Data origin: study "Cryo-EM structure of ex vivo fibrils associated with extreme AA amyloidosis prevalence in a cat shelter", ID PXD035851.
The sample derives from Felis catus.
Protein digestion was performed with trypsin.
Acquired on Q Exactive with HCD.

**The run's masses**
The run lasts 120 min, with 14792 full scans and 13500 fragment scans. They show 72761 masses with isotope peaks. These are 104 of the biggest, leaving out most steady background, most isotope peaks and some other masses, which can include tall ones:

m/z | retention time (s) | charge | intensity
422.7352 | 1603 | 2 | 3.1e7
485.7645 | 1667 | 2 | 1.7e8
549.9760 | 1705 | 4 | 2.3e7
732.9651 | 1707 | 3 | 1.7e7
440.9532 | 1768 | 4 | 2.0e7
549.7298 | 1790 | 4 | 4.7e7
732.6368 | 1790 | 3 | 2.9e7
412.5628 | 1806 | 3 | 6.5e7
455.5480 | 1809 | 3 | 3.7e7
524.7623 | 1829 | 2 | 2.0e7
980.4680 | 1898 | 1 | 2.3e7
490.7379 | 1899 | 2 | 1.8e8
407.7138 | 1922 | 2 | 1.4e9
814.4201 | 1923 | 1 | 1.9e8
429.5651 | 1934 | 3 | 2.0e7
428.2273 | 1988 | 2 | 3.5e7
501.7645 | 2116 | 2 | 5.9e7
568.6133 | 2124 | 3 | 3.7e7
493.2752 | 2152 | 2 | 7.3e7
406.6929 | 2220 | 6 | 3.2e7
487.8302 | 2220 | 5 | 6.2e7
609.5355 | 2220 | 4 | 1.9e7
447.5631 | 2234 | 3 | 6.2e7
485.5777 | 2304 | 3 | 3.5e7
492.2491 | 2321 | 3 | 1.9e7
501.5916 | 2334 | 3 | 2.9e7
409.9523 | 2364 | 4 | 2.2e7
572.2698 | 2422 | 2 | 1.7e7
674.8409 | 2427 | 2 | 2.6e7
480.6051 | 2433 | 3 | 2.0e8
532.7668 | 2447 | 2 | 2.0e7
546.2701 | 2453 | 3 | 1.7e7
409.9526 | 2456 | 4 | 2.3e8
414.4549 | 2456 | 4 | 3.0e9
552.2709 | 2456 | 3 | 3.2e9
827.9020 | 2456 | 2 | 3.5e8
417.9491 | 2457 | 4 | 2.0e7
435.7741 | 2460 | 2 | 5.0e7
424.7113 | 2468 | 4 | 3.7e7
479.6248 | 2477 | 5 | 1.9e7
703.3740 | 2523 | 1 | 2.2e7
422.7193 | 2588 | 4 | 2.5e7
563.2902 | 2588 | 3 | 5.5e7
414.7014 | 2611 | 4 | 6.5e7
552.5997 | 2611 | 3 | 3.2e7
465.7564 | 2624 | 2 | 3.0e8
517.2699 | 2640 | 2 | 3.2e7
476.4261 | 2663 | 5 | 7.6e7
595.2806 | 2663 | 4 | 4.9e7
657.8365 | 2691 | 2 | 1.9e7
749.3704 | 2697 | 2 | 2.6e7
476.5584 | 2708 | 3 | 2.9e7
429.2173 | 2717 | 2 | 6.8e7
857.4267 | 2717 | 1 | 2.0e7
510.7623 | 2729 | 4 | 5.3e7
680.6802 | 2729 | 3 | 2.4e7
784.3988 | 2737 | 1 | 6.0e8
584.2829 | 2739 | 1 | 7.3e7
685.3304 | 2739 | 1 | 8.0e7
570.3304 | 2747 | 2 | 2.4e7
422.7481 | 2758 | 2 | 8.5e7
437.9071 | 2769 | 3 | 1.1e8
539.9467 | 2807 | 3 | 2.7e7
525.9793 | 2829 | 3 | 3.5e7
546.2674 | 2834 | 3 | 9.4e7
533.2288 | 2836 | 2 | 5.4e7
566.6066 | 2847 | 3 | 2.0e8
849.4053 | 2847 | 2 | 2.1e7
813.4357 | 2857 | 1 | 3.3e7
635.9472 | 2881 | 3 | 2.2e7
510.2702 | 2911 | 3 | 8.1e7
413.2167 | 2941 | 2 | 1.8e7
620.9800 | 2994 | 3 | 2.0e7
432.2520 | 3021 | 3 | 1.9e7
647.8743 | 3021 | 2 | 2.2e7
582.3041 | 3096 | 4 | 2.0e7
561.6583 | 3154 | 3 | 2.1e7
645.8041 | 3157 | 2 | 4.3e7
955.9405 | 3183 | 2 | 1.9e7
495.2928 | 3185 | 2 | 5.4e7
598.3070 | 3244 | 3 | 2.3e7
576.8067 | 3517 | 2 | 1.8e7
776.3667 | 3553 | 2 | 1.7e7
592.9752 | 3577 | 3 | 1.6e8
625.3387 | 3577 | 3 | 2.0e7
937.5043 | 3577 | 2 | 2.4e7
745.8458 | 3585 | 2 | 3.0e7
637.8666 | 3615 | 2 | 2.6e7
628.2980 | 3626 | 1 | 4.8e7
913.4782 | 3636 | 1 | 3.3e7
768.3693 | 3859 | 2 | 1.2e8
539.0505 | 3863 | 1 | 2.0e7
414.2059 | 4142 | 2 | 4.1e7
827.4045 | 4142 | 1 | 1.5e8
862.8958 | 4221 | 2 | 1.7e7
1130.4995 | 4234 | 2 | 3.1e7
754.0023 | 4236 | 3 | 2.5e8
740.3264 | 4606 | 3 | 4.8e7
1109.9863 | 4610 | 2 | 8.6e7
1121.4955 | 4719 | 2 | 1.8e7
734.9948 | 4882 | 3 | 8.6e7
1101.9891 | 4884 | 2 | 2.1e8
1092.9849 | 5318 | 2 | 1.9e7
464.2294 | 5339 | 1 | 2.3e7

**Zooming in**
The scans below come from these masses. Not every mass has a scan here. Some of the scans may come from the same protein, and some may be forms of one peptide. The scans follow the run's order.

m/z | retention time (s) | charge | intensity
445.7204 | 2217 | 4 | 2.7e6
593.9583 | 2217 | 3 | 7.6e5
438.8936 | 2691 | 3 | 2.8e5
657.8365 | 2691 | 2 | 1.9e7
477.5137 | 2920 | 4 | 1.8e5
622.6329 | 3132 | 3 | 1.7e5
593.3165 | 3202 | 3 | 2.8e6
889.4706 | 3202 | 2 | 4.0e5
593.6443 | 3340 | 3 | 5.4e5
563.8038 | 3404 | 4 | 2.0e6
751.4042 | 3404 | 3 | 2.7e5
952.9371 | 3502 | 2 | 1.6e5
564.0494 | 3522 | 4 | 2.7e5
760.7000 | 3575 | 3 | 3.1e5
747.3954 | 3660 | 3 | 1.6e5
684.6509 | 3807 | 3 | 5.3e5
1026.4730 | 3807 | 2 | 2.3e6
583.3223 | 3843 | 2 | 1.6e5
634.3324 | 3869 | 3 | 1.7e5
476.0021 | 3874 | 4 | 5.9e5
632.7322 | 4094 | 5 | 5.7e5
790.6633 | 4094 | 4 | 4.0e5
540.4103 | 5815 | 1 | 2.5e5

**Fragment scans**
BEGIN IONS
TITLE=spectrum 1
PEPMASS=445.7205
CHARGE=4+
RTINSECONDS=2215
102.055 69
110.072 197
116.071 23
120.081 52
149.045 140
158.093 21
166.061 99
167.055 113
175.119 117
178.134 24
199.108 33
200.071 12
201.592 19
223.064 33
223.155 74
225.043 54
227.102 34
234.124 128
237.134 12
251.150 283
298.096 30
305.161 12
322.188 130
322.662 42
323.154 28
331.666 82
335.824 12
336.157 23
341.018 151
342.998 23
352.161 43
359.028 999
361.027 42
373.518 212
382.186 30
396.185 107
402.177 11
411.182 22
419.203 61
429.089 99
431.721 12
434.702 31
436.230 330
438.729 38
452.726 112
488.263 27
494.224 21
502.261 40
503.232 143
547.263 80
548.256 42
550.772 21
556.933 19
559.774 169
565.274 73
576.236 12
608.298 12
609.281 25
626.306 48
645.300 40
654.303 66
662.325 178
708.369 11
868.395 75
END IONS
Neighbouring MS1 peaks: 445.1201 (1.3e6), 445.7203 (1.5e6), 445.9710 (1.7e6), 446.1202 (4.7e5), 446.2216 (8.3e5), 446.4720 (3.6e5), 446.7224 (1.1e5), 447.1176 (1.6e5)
Matched peaks:
- 175.119: y1 +R
- 322.188: y2 +F
- 436.230: y3 +N
- 565.274: y4 +E
- 662.325: y5 +P
- 331.666: y5^2
- 251.150: b2 +LH
- 411.182: b3 +C(cam)
- 654.303: b5 +DK
- 452.726: b7^2 +LH
- 502.261: b8^2 +V
- 559.774: b9^2 +D
- 373.518: b9^3
- 608.298: b10^2 +P
- 158.093: y1-17
- 305.161: y2-17
- 419.203: y3-17
- 547.263: y4-18
- 645.300: y5-17
- 322.662: y5-18^2
- 323.154: y5-17^2
- 550.772: b9-18^2
- 223.155: a2
- 626.306: a5
- 199.108: PE-28 internal
- 227.102: PE internal
- 237.134: HV internal
- 298.096: HC(cam) internal
- 352.161: HVD internal
- 102.055: imm. E
- 110.072: imm. H
- 120.081: imm. F
Interpretation: LHC(cam)DKLHVDPENFR
Certainty: very strong, 99%
Other contenders: none in contention

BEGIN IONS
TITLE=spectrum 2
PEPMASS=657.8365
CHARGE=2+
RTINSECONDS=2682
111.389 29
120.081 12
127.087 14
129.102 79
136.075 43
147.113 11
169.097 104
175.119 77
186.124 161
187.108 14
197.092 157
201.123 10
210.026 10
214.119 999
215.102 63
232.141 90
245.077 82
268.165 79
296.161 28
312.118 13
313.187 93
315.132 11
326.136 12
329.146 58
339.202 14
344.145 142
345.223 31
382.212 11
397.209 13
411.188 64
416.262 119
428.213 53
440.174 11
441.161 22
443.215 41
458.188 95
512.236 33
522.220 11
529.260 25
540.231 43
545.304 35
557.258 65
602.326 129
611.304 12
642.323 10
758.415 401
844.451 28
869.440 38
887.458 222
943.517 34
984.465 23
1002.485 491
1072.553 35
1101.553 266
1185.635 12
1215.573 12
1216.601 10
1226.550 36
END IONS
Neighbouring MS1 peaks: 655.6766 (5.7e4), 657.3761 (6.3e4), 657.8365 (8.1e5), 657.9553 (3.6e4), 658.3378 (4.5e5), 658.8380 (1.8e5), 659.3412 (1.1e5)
Matched peaks:
- 175.119: y1 +R
- 232.141: y2 +G
- 345.223: y3 +L
- 416.262: y4 +A
- 545.304: y5 +E
- 602.326: y6 +G
- 758.415: y8 +VG
- 887.458: y9 +E
- 1002.485: y10 +D
- 1101.553: y11 +V
- 214.119: b2 +VN
- 313.187: b3 +V
- 428.213: b4 +D
- 557.258: b5 +E
- 642.323: y7-17
- 869.440: y9-18
- 197.092: b2-17
- 296.161: b3-17
- 411.188: b4-17
- 540.231: b5-17
- 186.124: a2
- 529.260: a5
- 187.108: VD-28 internal
- 215.102: VD internal
- 245.077: DE internal
- 315.132: GGEA internal
- 326.136: VDE-18 internal
- 329.146: NVD internal
- 344.145: VDE internal
- 443.215: VDEV internal
- 458.188: NVDE internal
Interpretation: VNVDEVGGEALGR
Certainty: very strong, 99%
Other contenders: none in contention

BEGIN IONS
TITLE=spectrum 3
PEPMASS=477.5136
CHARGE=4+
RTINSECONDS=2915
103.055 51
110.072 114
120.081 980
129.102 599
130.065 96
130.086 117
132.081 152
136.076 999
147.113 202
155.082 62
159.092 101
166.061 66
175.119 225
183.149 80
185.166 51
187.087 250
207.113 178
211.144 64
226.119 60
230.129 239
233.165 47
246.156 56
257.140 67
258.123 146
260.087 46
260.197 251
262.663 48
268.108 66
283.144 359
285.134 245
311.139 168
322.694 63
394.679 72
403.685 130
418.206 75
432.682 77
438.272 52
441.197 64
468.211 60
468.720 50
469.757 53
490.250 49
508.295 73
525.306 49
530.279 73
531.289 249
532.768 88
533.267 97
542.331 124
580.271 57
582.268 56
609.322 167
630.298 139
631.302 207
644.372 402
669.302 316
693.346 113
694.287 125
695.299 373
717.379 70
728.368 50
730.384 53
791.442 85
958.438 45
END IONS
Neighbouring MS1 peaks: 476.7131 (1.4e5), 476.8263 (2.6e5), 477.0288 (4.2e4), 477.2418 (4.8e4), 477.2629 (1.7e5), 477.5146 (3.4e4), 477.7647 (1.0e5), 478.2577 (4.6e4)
Matched peaks:
- 147.113: y1 +K
- 260.197: y2 +L
- 490.250: y4 +DD
- 717.379: y6 +NI
- 508.295: y9^2 +GLK
- 609.322: y11^2 +SD
- 542.331: b5
- 531.289: b10^2
- 129.102: y1-18
- 130.086: y1-17
- 211.144: b2-17
- 438.272: b4-17
- 525.306: b5-17
- 262.663: b5-18^2
- 260.087: SDG internal
- 120.081: imm. F
Interpretation: KVLNSFSDGLKNIDDLK isolated at M+1
Certainty: very strong, 99%
Other contenders: none in contention

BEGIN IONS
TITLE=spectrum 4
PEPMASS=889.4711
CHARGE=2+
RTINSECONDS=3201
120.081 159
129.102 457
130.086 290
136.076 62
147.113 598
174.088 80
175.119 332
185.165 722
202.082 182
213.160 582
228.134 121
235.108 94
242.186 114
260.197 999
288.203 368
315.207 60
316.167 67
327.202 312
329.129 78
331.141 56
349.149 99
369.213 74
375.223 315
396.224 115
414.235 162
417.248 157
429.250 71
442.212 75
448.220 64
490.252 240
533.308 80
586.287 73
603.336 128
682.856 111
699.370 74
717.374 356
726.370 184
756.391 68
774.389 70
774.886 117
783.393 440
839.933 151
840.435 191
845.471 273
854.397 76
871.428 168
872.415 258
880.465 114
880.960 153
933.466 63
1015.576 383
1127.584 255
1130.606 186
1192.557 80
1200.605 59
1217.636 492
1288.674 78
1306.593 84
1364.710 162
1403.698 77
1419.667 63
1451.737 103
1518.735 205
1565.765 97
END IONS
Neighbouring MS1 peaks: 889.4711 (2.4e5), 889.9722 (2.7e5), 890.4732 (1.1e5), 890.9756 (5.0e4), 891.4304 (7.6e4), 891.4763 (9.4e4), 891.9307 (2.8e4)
Matched peaks:
- 147.113: y1 +K
- 260.197: y2 +L
- 375.223: y3 +D
- 490.252: y4 +D
- 603.336: y5 +I
- 717.374: y6 +N
- 845.471: y7 +K
- 1015.576: y9 +GL
- 1130.606: y10 +D
- 1217.636: y11 +S
- 1364.710: y12 +F
- 682.856: y12^2
- 1451.737: y13 +S
- 726.370: y13^2
- 1565.765: y14 +N
- 783.393: y14^2
- 839.933: y15^2 +L
- 213.160: b2 +VL
- 327.202: b3 +N
- 414.235: b4 +S
- 933.466: b9
- 1518.735: b14
- 129.102: y1-18
- 130.086: y1-17
- 242.186: y2-18
- 699.370: y6-18
- 1200.605: y11-17
- 774.389: y14-18^2
- 774.886: y14-17^2
- 396.224: b4-18
- 185.165: a2
- 880.465: p-18^2
- 880.960: p-17^2
- 174.088: NS-28 internal
- 202.082: NS internal
- 228.134: LN internal
- 235.108: SF internal
- 331.141: NSF-18 internal
- 349.149: NSF internal
- 120.081: imm. F
- 840.435: y15^2 13C
Interpretation: VLNSFSDGLKNIDDLK
Certainty: very strong, 99%
Other contenders: none in contention

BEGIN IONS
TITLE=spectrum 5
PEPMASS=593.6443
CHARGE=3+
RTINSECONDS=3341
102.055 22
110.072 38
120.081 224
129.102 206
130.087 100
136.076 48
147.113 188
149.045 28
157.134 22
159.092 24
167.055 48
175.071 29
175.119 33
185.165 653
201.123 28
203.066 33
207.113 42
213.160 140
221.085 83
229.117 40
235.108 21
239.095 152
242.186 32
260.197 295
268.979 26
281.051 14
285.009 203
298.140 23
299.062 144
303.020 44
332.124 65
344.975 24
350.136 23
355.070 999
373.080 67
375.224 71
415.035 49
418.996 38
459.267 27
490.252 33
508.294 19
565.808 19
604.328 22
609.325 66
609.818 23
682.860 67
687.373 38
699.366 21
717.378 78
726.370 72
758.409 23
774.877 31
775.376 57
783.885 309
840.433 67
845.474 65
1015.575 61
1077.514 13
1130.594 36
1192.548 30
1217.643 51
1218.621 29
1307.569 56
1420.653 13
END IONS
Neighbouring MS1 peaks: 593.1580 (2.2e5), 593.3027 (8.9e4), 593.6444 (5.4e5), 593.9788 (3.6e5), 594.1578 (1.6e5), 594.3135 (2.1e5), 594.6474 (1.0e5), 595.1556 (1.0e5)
Relative to scan 4, the neutral mass is about 0.98 Da heavier. Shared peaks include that scan's y4, y6, y7, y9, y10, y11, y12^2 and y13^2. Moved by the same mass, divided by the ion's charge: that scan's y14^2 to 783.885, y15^2 to 840.433.
Matched peaks:
- 147.113: y1 +K
- 260.197: y2 +L
- 375.224: y3 +D
- 490.252: y4 +D
- 717.378: y6 +NI
- 845.474: y7 +K
- 1015.575: y9 +GL
- 508.294: y9^2
- 1130.594: y10 +D
- 565.808: y10^2
- 1217.643: y11 +S
- 609.325: y11^2
- 682.860: y12^2 +F
- 726.370: y13^2 +S
- 783.885: y14^2 +N(deam)
- 840.433: y15^2 +L
- 213.160: b2 +VL
- 129.102: y1-18
- 130.087: y1-17
- 242.186: y2-18
- 699.366: y6-18
- 774.877: y14-18^2
- 775.376: y14-17^2
- 185.165: a2
- 175.071: N(deam)S-28 internal
- 201.123: LN(deam)-28 internal
- 203.066: N(deam)S internal
- 207.113: SF-28 internal
- 229.117: LN(deam) internal
- 235.108: SF internal
- 332.124: N(deam)SF-18 internal
- 350.136: N(deam)SF internal
- 120.081: imm. F
Interpretation: VLN(deam)SFSDGLKNIDDLK
Certainty: very strong, 99%
Other contenders: none in contention

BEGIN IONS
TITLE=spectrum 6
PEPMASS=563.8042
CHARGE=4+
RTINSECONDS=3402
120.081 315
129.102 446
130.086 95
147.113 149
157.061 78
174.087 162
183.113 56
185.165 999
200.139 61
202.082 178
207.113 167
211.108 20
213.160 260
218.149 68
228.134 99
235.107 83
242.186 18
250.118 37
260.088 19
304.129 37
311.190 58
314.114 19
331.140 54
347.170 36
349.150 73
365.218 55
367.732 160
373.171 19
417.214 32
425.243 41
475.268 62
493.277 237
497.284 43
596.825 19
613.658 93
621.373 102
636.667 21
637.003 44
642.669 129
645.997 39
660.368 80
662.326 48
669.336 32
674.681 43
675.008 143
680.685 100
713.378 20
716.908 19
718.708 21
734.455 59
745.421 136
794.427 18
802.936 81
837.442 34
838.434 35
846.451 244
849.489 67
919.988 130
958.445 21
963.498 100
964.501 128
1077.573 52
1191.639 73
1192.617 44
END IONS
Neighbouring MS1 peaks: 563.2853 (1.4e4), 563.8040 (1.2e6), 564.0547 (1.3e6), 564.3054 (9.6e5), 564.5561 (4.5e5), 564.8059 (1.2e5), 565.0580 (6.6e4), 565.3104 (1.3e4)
Relative to scan 4, this peptide measures about 474.26 Da heavier. Recurring here: that scan's b2 and y1. Moved by the same mass, divided by the ion's charge: scan 4's y2 to 734.455 (y7 here), y3 to 849.489 (y8 here), y4 to 964.501 (y9 here), y6 to 1191.639 (y11 here), y12^2 to 919.988 (y17^2 here).
Matched peaks:
- 147.113: y1 +K
- 218.149: y2 +A
- 365.218: y3 +F
- 183.113: y3^2
- 493.277: y5 +GA
- 621.373: y6 +K
- 311.190: y6^2
- 734.455: y7 +L
- 367.732: y7^2
- 849.489: y8 +D
- 425.243: y8^2
- 964.501: y9 +D
- 1191.639: y11 +NI
- 660.368: y12^2 +K
- 716.908: y13^2 +L
- 745.421: y14^2 +G
- 497.284: y14^3
- 802.936: y15^2 +D
- 846.451: y16^2 +S
- 919.988: y17^2 +F
- 613.658: y17^3
- 963.498: y18^2 +S
- 642.669: y18^3
- 680.685: y19^3 +N
- 213.160: b2 +VL
- 129.102: y1-18
- 130.086: y1-17
- 200.139: y2-18
- 794.427: y15-17^2
- 837.442: y16-18^2
- 185.165: a2
- 174.087: NS-28 internal
- 202.082: NS internal
- 207.113: SF-28 internal
- 228.134: LN internal
- 235.107: SF internal
- 242.186: LK internal
- 260.088: SDG internal
- 331.140: NSF-18 internal
- 347.170: GAFA internal
- 349.150: NSF internal
- 373.171: SDGL internal
- 120.081: imm. F
Interpretation: VLNSFSDGLKNIDDLKGAFAK
Certainty: very strong, 99%
Other contenders: none in contention

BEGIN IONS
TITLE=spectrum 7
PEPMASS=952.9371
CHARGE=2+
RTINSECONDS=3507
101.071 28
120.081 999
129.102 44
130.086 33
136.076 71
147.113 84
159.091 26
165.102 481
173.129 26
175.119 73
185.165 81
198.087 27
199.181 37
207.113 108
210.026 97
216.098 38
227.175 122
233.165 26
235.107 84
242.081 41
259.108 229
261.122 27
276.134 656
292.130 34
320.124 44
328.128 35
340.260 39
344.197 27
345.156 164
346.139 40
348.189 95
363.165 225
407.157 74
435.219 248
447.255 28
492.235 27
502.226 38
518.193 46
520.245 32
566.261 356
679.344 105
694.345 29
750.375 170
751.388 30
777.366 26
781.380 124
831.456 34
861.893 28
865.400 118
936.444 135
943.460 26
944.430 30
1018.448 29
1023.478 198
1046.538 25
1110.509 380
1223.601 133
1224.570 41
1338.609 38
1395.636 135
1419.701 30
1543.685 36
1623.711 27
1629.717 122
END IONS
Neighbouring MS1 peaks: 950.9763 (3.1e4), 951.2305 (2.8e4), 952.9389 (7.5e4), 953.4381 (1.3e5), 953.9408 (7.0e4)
Matched peaks:
- 147.113: y1 +K
- 348.189: y3 +NS
- 435.219: y4 +S
- 566.261: y5 +M
- 679.344: y6 +I
- 750.375: y7 +A
- 865.400: y8 +D
- 936.444: y9 +A
- 1023.478: y10 +S
- 1110.509: y11 +S
- 1223.601: y12 +L
- 1338.609: y13 +D
- 1395.636: y14 +G
- 276.134: b2 +FQ
- 363.165: b3 +S
- 129.102: y1-18
- 130.086: y1-17
- 259.108: b2-17
- 345.156: b3-18
- 346.139: b3-17
- 777.366: b7-18
- 944.430: p-17^2
- 198.087: QS-18 internal
- 207.113: SF-28 internal
- 216.098: QS internal
- 235.107: SF internal
- 292.130: SFG internal
- 320.124: FGD internal
- 407.157: SFGD internal
- 101.071: imm. Q
- 120.081: imm. F
Interpretation: FQSFGDLSSADAIMSNSK
Certainty: very strong, 99%
Other contenders: none in contention

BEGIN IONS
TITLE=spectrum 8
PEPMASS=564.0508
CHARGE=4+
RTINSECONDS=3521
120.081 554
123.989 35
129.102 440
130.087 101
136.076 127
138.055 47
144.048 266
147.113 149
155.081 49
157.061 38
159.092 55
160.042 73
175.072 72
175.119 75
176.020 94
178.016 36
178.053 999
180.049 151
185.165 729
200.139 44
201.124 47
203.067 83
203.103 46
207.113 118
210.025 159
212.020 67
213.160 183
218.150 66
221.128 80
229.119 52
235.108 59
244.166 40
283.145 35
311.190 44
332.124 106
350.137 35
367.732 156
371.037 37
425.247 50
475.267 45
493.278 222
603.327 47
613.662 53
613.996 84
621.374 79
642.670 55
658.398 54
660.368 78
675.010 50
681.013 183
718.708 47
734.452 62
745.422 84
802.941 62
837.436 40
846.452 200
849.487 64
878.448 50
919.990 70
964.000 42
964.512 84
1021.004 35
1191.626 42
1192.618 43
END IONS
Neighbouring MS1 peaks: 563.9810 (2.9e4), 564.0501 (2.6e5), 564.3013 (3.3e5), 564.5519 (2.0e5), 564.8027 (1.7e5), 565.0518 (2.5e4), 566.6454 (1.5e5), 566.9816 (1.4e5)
Relative to scan 6, the neutral mass is about 0.99 Da heavier. The peaks in common include that scan's y11, y12^2, y14^2, y15^2, y16^2, y17^2, y17^3 and y18^3. Moved by the same mass, divided by the ion's charge: that scan's y19^3 to 681.013.
Matched peaks:
- 147.113: y1 +K
- 218.150: y2 +A
- 493.278: y5 +GAF
- 621.374: y6 +K
- 311.190: y6^2
- 734.452: y7 +L
- 367.732: y7^2
- 849.487: y8 +D
- 425.247: y8^2
- 964.512: y9 +D
- 1191.626: y11 +NI
- 660.368: y12^2 +K
- 745.422: y14^2 +GL
- 802.941: y15^2 +D
- 846.452: y16^2 +S
- 919.990: y17^2 +F
- 613.662: y17^3
- 642.670: y18^3 +S
- 681.013: y19^3 +N(deam)
- 718.708: y20^3 +L
- 213.160: b2 +VL
- 129.102: y1-18
- 130.087: y1-17
- 200.139: y2-18
- 201.124: y2-17
- 185.165: a2
- 175.072: N(deam)S-28 internal
- 203.067: N(deam)S internal
- 207.113: SF-28 internal
- 229.119: LN(deam) internal
- 235.108: SF internal
- 332.124: N(deam)SF-18 internal
- 350.137: N(deam)SF internal
- 120.081: imm. F
- 613.996: y17^3 13C
Interpretation: VLN(deam)SFSDGLKNIDDLKGAFAK
Certainty: strong, 90%
Other contenders: none in contention

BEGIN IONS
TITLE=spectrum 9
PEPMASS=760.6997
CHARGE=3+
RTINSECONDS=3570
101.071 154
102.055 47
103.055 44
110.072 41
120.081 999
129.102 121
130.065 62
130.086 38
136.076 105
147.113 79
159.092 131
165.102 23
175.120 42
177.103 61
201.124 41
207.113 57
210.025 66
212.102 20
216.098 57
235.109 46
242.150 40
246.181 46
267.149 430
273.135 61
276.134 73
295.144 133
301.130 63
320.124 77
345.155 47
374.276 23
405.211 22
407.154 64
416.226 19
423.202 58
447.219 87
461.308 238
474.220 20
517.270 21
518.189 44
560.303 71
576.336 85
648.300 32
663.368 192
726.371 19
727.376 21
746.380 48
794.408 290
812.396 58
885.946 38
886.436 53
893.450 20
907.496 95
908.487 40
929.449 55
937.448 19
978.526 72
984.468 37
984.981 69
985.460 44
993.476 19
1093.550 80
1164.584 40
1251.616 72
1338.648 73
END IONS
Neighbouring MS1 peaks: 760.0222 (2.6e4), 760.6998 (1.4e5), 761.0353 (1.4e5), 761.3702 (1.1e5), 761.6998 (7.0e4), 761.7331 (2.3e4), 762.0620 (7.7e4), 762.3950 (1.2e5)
Matched peaks:
- 147.113: y1 +K
- 246.181: y2 +V
- 374.276: y3 +K
- 461.308: y4 +S
- 576.336: y5 +N(deam)
- 663.368: y6 +S
- 794.408: y7 +M
- 907.496: y8 +I
- 978.526: y9 +A
- 1093.550: y10 +D
- 1164.584: y11 +A
- 1251.616: y12 +S
- 1338.648: y13 +S
- 726.371: y14^2 +L
- 812.396: y16^2 +GD
- 885.946: y17^2 +F
- 929.449: y18^2 +S
- 993.476: y19^2 +Q
- 295.144: b2 +FF
- 423.202: b3 +Q
- 129.102: y1-18
- 130.086: y1-17
- 984.468: y19-18^2
- 267.149: a2
- 201.124: LS internal
- 207.113: SF-28 internal
- 216.098: QS internal
- 235.109: SF internal
- 276.134: FQ internal
- 320.124: FGD internal
- 407.154: SFGD internal
- 101.071: imm. Q
- 120.081: imm. F
Interpretation: FFQSFGDLSSADAIMSN(deam)SKVK
Certainty: very strong, 99%
Other contenders: none in contention

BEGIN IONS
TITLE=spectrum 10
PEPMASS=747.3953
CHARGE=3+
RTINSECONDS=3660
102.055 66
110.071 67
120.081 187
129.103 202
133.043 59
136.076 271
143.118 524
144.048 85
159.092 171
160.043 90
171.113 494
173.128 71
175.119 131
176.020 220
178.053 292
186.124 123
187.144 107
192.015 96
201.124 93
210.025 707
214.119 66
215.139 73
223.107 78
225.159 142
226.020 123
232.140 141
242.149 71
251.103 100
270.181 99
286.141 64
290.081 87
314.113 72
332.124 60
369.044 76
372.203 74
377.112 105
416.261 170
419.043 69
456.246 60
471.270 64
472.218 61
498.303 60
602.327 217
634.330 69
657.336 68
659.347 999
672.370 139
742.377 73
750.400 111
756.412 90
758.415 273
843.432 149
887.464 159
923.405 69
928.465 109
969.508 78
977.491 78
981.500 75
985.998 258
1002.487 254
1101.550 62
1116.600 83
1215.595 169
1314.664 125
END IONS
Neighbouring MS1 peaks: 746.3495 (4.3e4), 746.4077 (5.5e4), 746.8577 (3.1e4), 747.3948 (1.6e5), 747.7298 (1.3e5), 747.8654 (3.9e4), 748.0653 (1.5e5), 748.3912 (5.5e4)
Compared with scan 2, this peptide measures about 925.51 Da heavier. The peaks in common include that scan's y1, y2, y4, y6, y8, y9, y10 and y11.
Matched peaks:
- 175.119: y1 +R
- 232.140: y2 +G
- 416.261: y4 +AL
- 602.327: y6 +GE
- 659.347: y7 +G
- 758.415: y8 +V
- 887.464: y9 +E
- 1002.487: y10 +D
- 1101.550: y11 +V
- 1215.595: y12 +N
- 1314.664: y13 +V
- 750.400: y15^2 +GK
- 843.432: y16^2 +W
- 985.998: y19^2 +N(deam)GL
- 171.113: b2 +GL
- 270.181: b3 +V
- 977.491: y19-17^2
- 143.118: a2
- 186.124: GK internal
- 214.119: VN internal
- 242.149: ALG internal
- 286.141: N(deam)GL internal
- 372.203: WGK internal
- 471.270: WGKV internal
- 472.218: N(deam)GLW internal
- 102.055: imm. E
- 159.092: imm. W
Interpretation: GLVN(deam)GLWGKVNVDEVGGEALGR
Certainty: strong, 95%
Other contenders: none in contention

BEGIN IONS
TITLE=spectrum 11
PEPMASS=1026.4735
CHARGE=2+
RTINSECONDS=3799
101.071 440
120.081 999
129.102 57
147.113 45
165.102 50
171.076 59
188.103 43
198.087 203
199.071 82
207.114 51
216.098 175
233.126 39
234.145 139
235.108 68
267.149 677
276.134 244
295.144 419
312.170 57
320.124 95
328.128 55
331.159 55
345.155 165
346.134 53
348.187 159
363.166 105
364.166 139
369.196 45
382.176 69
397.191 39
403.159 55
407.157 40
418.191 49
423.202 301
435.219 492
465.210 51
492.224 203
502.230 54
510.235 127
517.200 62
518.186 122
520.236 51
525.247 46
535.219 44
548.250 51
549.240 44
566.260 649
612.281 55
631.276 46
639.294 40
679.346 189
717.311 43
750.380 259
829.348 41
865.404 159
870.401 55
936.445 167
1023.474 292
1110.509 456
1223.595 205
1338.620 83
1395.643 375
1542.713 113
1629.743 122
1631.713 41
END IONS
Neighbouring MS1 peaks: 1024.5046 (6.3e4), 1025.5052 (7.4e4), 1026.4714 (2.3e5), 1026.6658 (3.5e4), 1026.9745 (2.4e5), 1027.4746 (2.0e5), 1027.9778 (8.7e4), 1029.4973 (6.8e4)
Compared with scan 7, the neutral mass is about 147.07 Da heavier. The peaks in common include that scan's y7, y8, y9, y10, y11, y12, y13 and y14. Shifted by that mass: that scan's b2 to 423.202 (b3 here), b3 to 510.235 (b4 here).
Matched peaks:
- 147.113: y1 +K
- 234.145: y2 +S
- 348.187: y3 +N
- 435.219: y4 +S
- 566.260: y5 +M
- 679.346: y6 +I
- 750.380: y7 +A
- 865.404: y8 +D
- 936.445: y9 +A
- 1023.474: y10 +S
- 1110.509: y11 +S
- 1223.595: y12 +L
- 1338.620: y13 +D
- 1395.643: y14 +G
- 1542.713: y15 +F
- 1629.743: y16 +S
- 295.144: b2 +FF
- 423.202: b3 +Q
- 510.235: b4 +S
- 829.348: b7 +FGD
- 129.102: y1-18
- 331.159: y3-17
- 418.191: y4-17
- 548.250: y5-18
- 870.401: y17-18^2
- 492.224: b4-18
- 639.294: b5-18
- 267.149: a2
- 188.103: QS-28 internal
- 198.087: QS-18 internal
- 207.114: SF-28 internal
- 216.098: QS internal
- 235.108: SF internal
- 276.134: FQ internal
- 320.124: FGD internal
- 345.155: FQS-18 internal
- 363.166: FQS internal
- 407.157: SFGD internal
- 101.071: imm. Q
- 120.081: imm. F
Interpretation: FFQSFGDLSSADAIMSNSK
Certainty: very strong, 99%
Other contenders: none in contention

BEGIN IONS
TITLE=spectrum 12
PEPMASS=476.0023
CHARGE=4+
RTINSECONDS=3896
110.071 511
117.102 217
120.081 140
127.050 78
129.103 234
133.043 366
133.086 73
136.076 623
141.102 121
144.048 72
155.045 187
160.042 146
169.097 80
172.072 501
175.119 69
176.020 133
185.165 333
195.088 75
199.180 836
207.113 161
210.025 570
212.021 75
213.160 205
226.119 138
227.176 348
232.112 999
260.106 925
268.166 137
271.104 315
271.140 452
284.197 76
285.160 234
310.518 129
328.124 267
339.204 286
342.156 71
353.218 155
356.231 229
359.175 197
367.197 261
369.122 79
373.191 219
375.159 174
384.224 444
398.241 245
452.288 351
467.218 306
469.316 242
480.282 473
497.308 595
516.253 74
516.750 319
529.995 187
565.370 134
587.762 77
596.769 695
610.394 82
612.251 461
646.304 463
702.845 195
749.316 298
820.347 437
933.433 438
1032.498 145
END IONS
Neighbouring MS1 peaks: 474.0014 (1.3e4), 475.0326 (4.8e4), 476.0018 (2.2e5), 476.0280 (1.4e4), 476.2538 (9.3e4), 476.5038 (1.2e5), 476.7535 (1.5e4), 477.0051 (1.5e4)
Matched peaks:
- 271.104: y2 +HD
- 328.124: y3 +G
- 612.251: y5 +HF
- 749.316: y6 +H
- 375.159: y6^2
- 820.347: y7 +A
- 933.433: y8 +L
- 467.218: y8^2
- 1032.498: y9 +V
- 516.750: y9^2
- 596.769: y10^2 +C(cam)
- 646.304: y11^2 +V
- 702.845: y12^2 +L
- 227.176: b2 +LL
- 284.197: b3 +G
- 398.241: b4 +N
- 497.308: b5 +V
- 610.394: b6 +L
- 127.050: y2-18^2
- 587.762: y10-18^2
- 480.282: b5-17
- 199.180: a2
- 469.316: a5
- 172.072: GN internal
- 185.165: VL-28 internal
- 195.088: GH internal
- 213.160: VL internal
- 232.112: VC(cam)-28 internal
- 260.106: VC(cam) internal
- 271.140: GNV internal
- 342.156: HFG internal
- 359.175: VC(cam)V internal
- 373.191: LVC(cam) internal
- 384.224: LGNV internal
- 110.071: imm. H
- 120.081: imm. F
- 133.043: imm. C(cam)
Interpretation: LLGNVLVC(cam)VLAHHFGHD
Certainty: very strong, 99%
Other contenders: none in contention

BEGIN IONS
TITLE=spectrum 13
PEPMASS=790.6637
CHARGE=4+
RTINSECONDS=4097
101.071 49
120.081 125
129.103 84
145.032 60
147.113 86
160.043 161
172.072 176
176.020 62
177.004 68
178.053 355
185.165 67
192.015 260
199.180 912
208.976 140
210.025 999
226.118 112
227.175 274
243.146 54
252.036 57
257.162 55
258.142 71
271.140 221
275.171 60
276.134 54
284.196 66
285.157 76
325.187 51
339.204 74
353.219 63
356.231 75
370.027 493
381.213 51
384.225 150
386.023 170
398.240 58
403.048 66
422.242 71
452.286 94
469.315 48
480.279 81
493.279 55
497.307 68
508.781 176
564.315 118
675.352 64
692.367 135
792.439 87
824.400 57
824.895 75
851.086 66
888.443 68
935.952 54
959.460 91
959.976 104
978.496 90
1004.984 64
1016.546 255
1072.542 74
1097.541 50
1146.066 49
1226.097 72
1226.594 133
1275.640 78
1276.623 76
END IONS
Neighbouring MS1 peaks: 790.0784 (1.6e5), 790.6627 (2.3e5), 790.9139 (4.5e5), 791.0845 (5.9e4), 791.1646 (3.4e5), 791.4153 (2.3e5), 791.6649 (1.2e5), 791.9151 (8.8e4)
Against scan 12, the neutral mass is about 1258.65 Da heavier. The peaks in common include scan 12's b2, b3, b4 and b5. Moved by the same mass, divided by the ion's charge: scan 12's y9^2 to 1146.066 (y20^2 here), y10^2 to 1226.097 (y21^2 here), y11^2 to 1275.640 (y22^2 here).
Matched peaks:
- 147.113: y1 +K
- 275.171: y2 +Q
- 422.242: y3 +F
- 493.279: y4 +A
- 564.315: y5 +A
- 692.367: y6 +Q
- 1016.546: y9 +PQV
- 508.781: y9^2
- 935.952: y16^2
- 1146.066: y20^2
- 1226.097: y21^2 +C(cam)
- 1275.640: y22^2 +V
- 888.443: y23^3 +L
- 978.496: y26^3 +GNV
- 227.175: b2 +LL
- 284.196: b3 +G
- 398.240: b4 +N
- 497.307: b5 +V
- 1072.542: b19^2
- 129.103: y1-18
- 257.162: y2-18
- 258.142: y2-17
- 675.352: y6-17
- 381.213: b4-17
- 480.279: b5-17
- 199.180: a2
- 469.315: a5
- 271.140: GNV internal
- 285.157: LGN internal
- 325.187: PQV internal
- 384.225: LGNV internal
- 101.071: imm. Q
- 120.081: imm. F
- 1226.594: y21^2 13C
Interpretation: LLGNVLVC(cam)VLAHHFGHDFNPQVQAAFQK
Certainty: very strong, 99%
Other contenders: none in contention

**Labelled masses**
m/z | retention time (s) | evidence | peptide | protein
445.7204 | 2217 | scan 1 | LHC(cam)DKLHVDPENFR | HBB (or a close relative)
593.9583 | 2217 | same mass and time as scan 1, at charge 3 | LHC(cam)DKLHVDPENFR | HBB (or a close relative)
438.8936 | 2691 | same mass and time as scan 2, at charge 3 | VNVDEVGGEALGR | HBB (or a close relative)
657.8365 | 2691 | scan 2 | VNVDEVGGEALGR | HBB (or a close relative)
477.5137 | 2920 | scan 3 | KVLNSFSDGLKNIDDLK isolated at M+1 | HBB (or a close relative)
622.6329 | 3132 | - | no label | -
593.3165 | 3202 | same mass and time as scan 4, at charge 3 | VLNSFSDGLKNIDDLK | HBB (or a close relative)
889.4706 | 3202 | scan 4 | VLNSFSDGLKNIDDLK | HBB (or a close relative)
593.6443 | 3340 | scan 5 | VLN(deam)SFSDGLKNIDDLK | HBB (or a close relative)
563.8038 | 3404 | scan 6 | VLNSFSDGLKNIDDLKGAFAK | HBB (or a close relative)
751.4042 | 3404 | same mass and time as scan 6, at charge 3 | VLNSFSDGLKNIDDLKGAFAK | HBB (or a close relative)
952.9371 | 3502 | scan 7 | FQSFGDLSSADAIMSNSK | a variant or close relative of HBB
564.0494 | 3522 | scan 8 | VLN(deam)SFSDGLKNIDDLKGAFAK | HBB (or a close relative)
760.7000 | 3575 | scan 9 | FFQSFGDLSSADAIMSN(deam)SKVK | a variant or close relative of HBB
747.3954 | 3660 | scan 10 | GLVN(deam)GLWGKVNVDEVGGEALGR | HBB (or a close relative)
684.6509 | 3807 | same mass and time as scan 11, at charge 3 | FFQSFGDLSSADAIMSNSK | a variant or close relative of HBB
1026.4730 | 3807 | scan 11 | FFQSFGDLSSADAIMSNSK | a variant or close relative of HBB
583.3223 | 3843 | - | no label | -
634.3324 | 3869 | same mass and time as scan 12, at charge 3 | LLGNVLVC(cam)VLAHHFGHD | HBB (or a close relative)
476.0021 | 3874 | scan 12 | LLGNVLVC(cam)VLAHHFGHD | HBB (or a close relative)
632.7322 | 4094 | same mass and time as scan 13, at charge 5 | LLGNVLVC(cam)VLAHHFGHDFNPQVQAAFQK | HBB (or a close relative)
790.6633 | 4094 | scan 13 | LLGNVLVC(cam)VLAHHFGHDFNPQVQAAFQK | HBB (or a close relative)
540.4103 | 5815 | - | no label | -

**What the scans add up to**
- Scans 1, 2, 3, 4, 5, 6, 7, 8, 9, 10, 11, 12 and 13: 11 peptides of Hemoglobin subunit beta-A/B (HBB, P07412) or of its close relatives.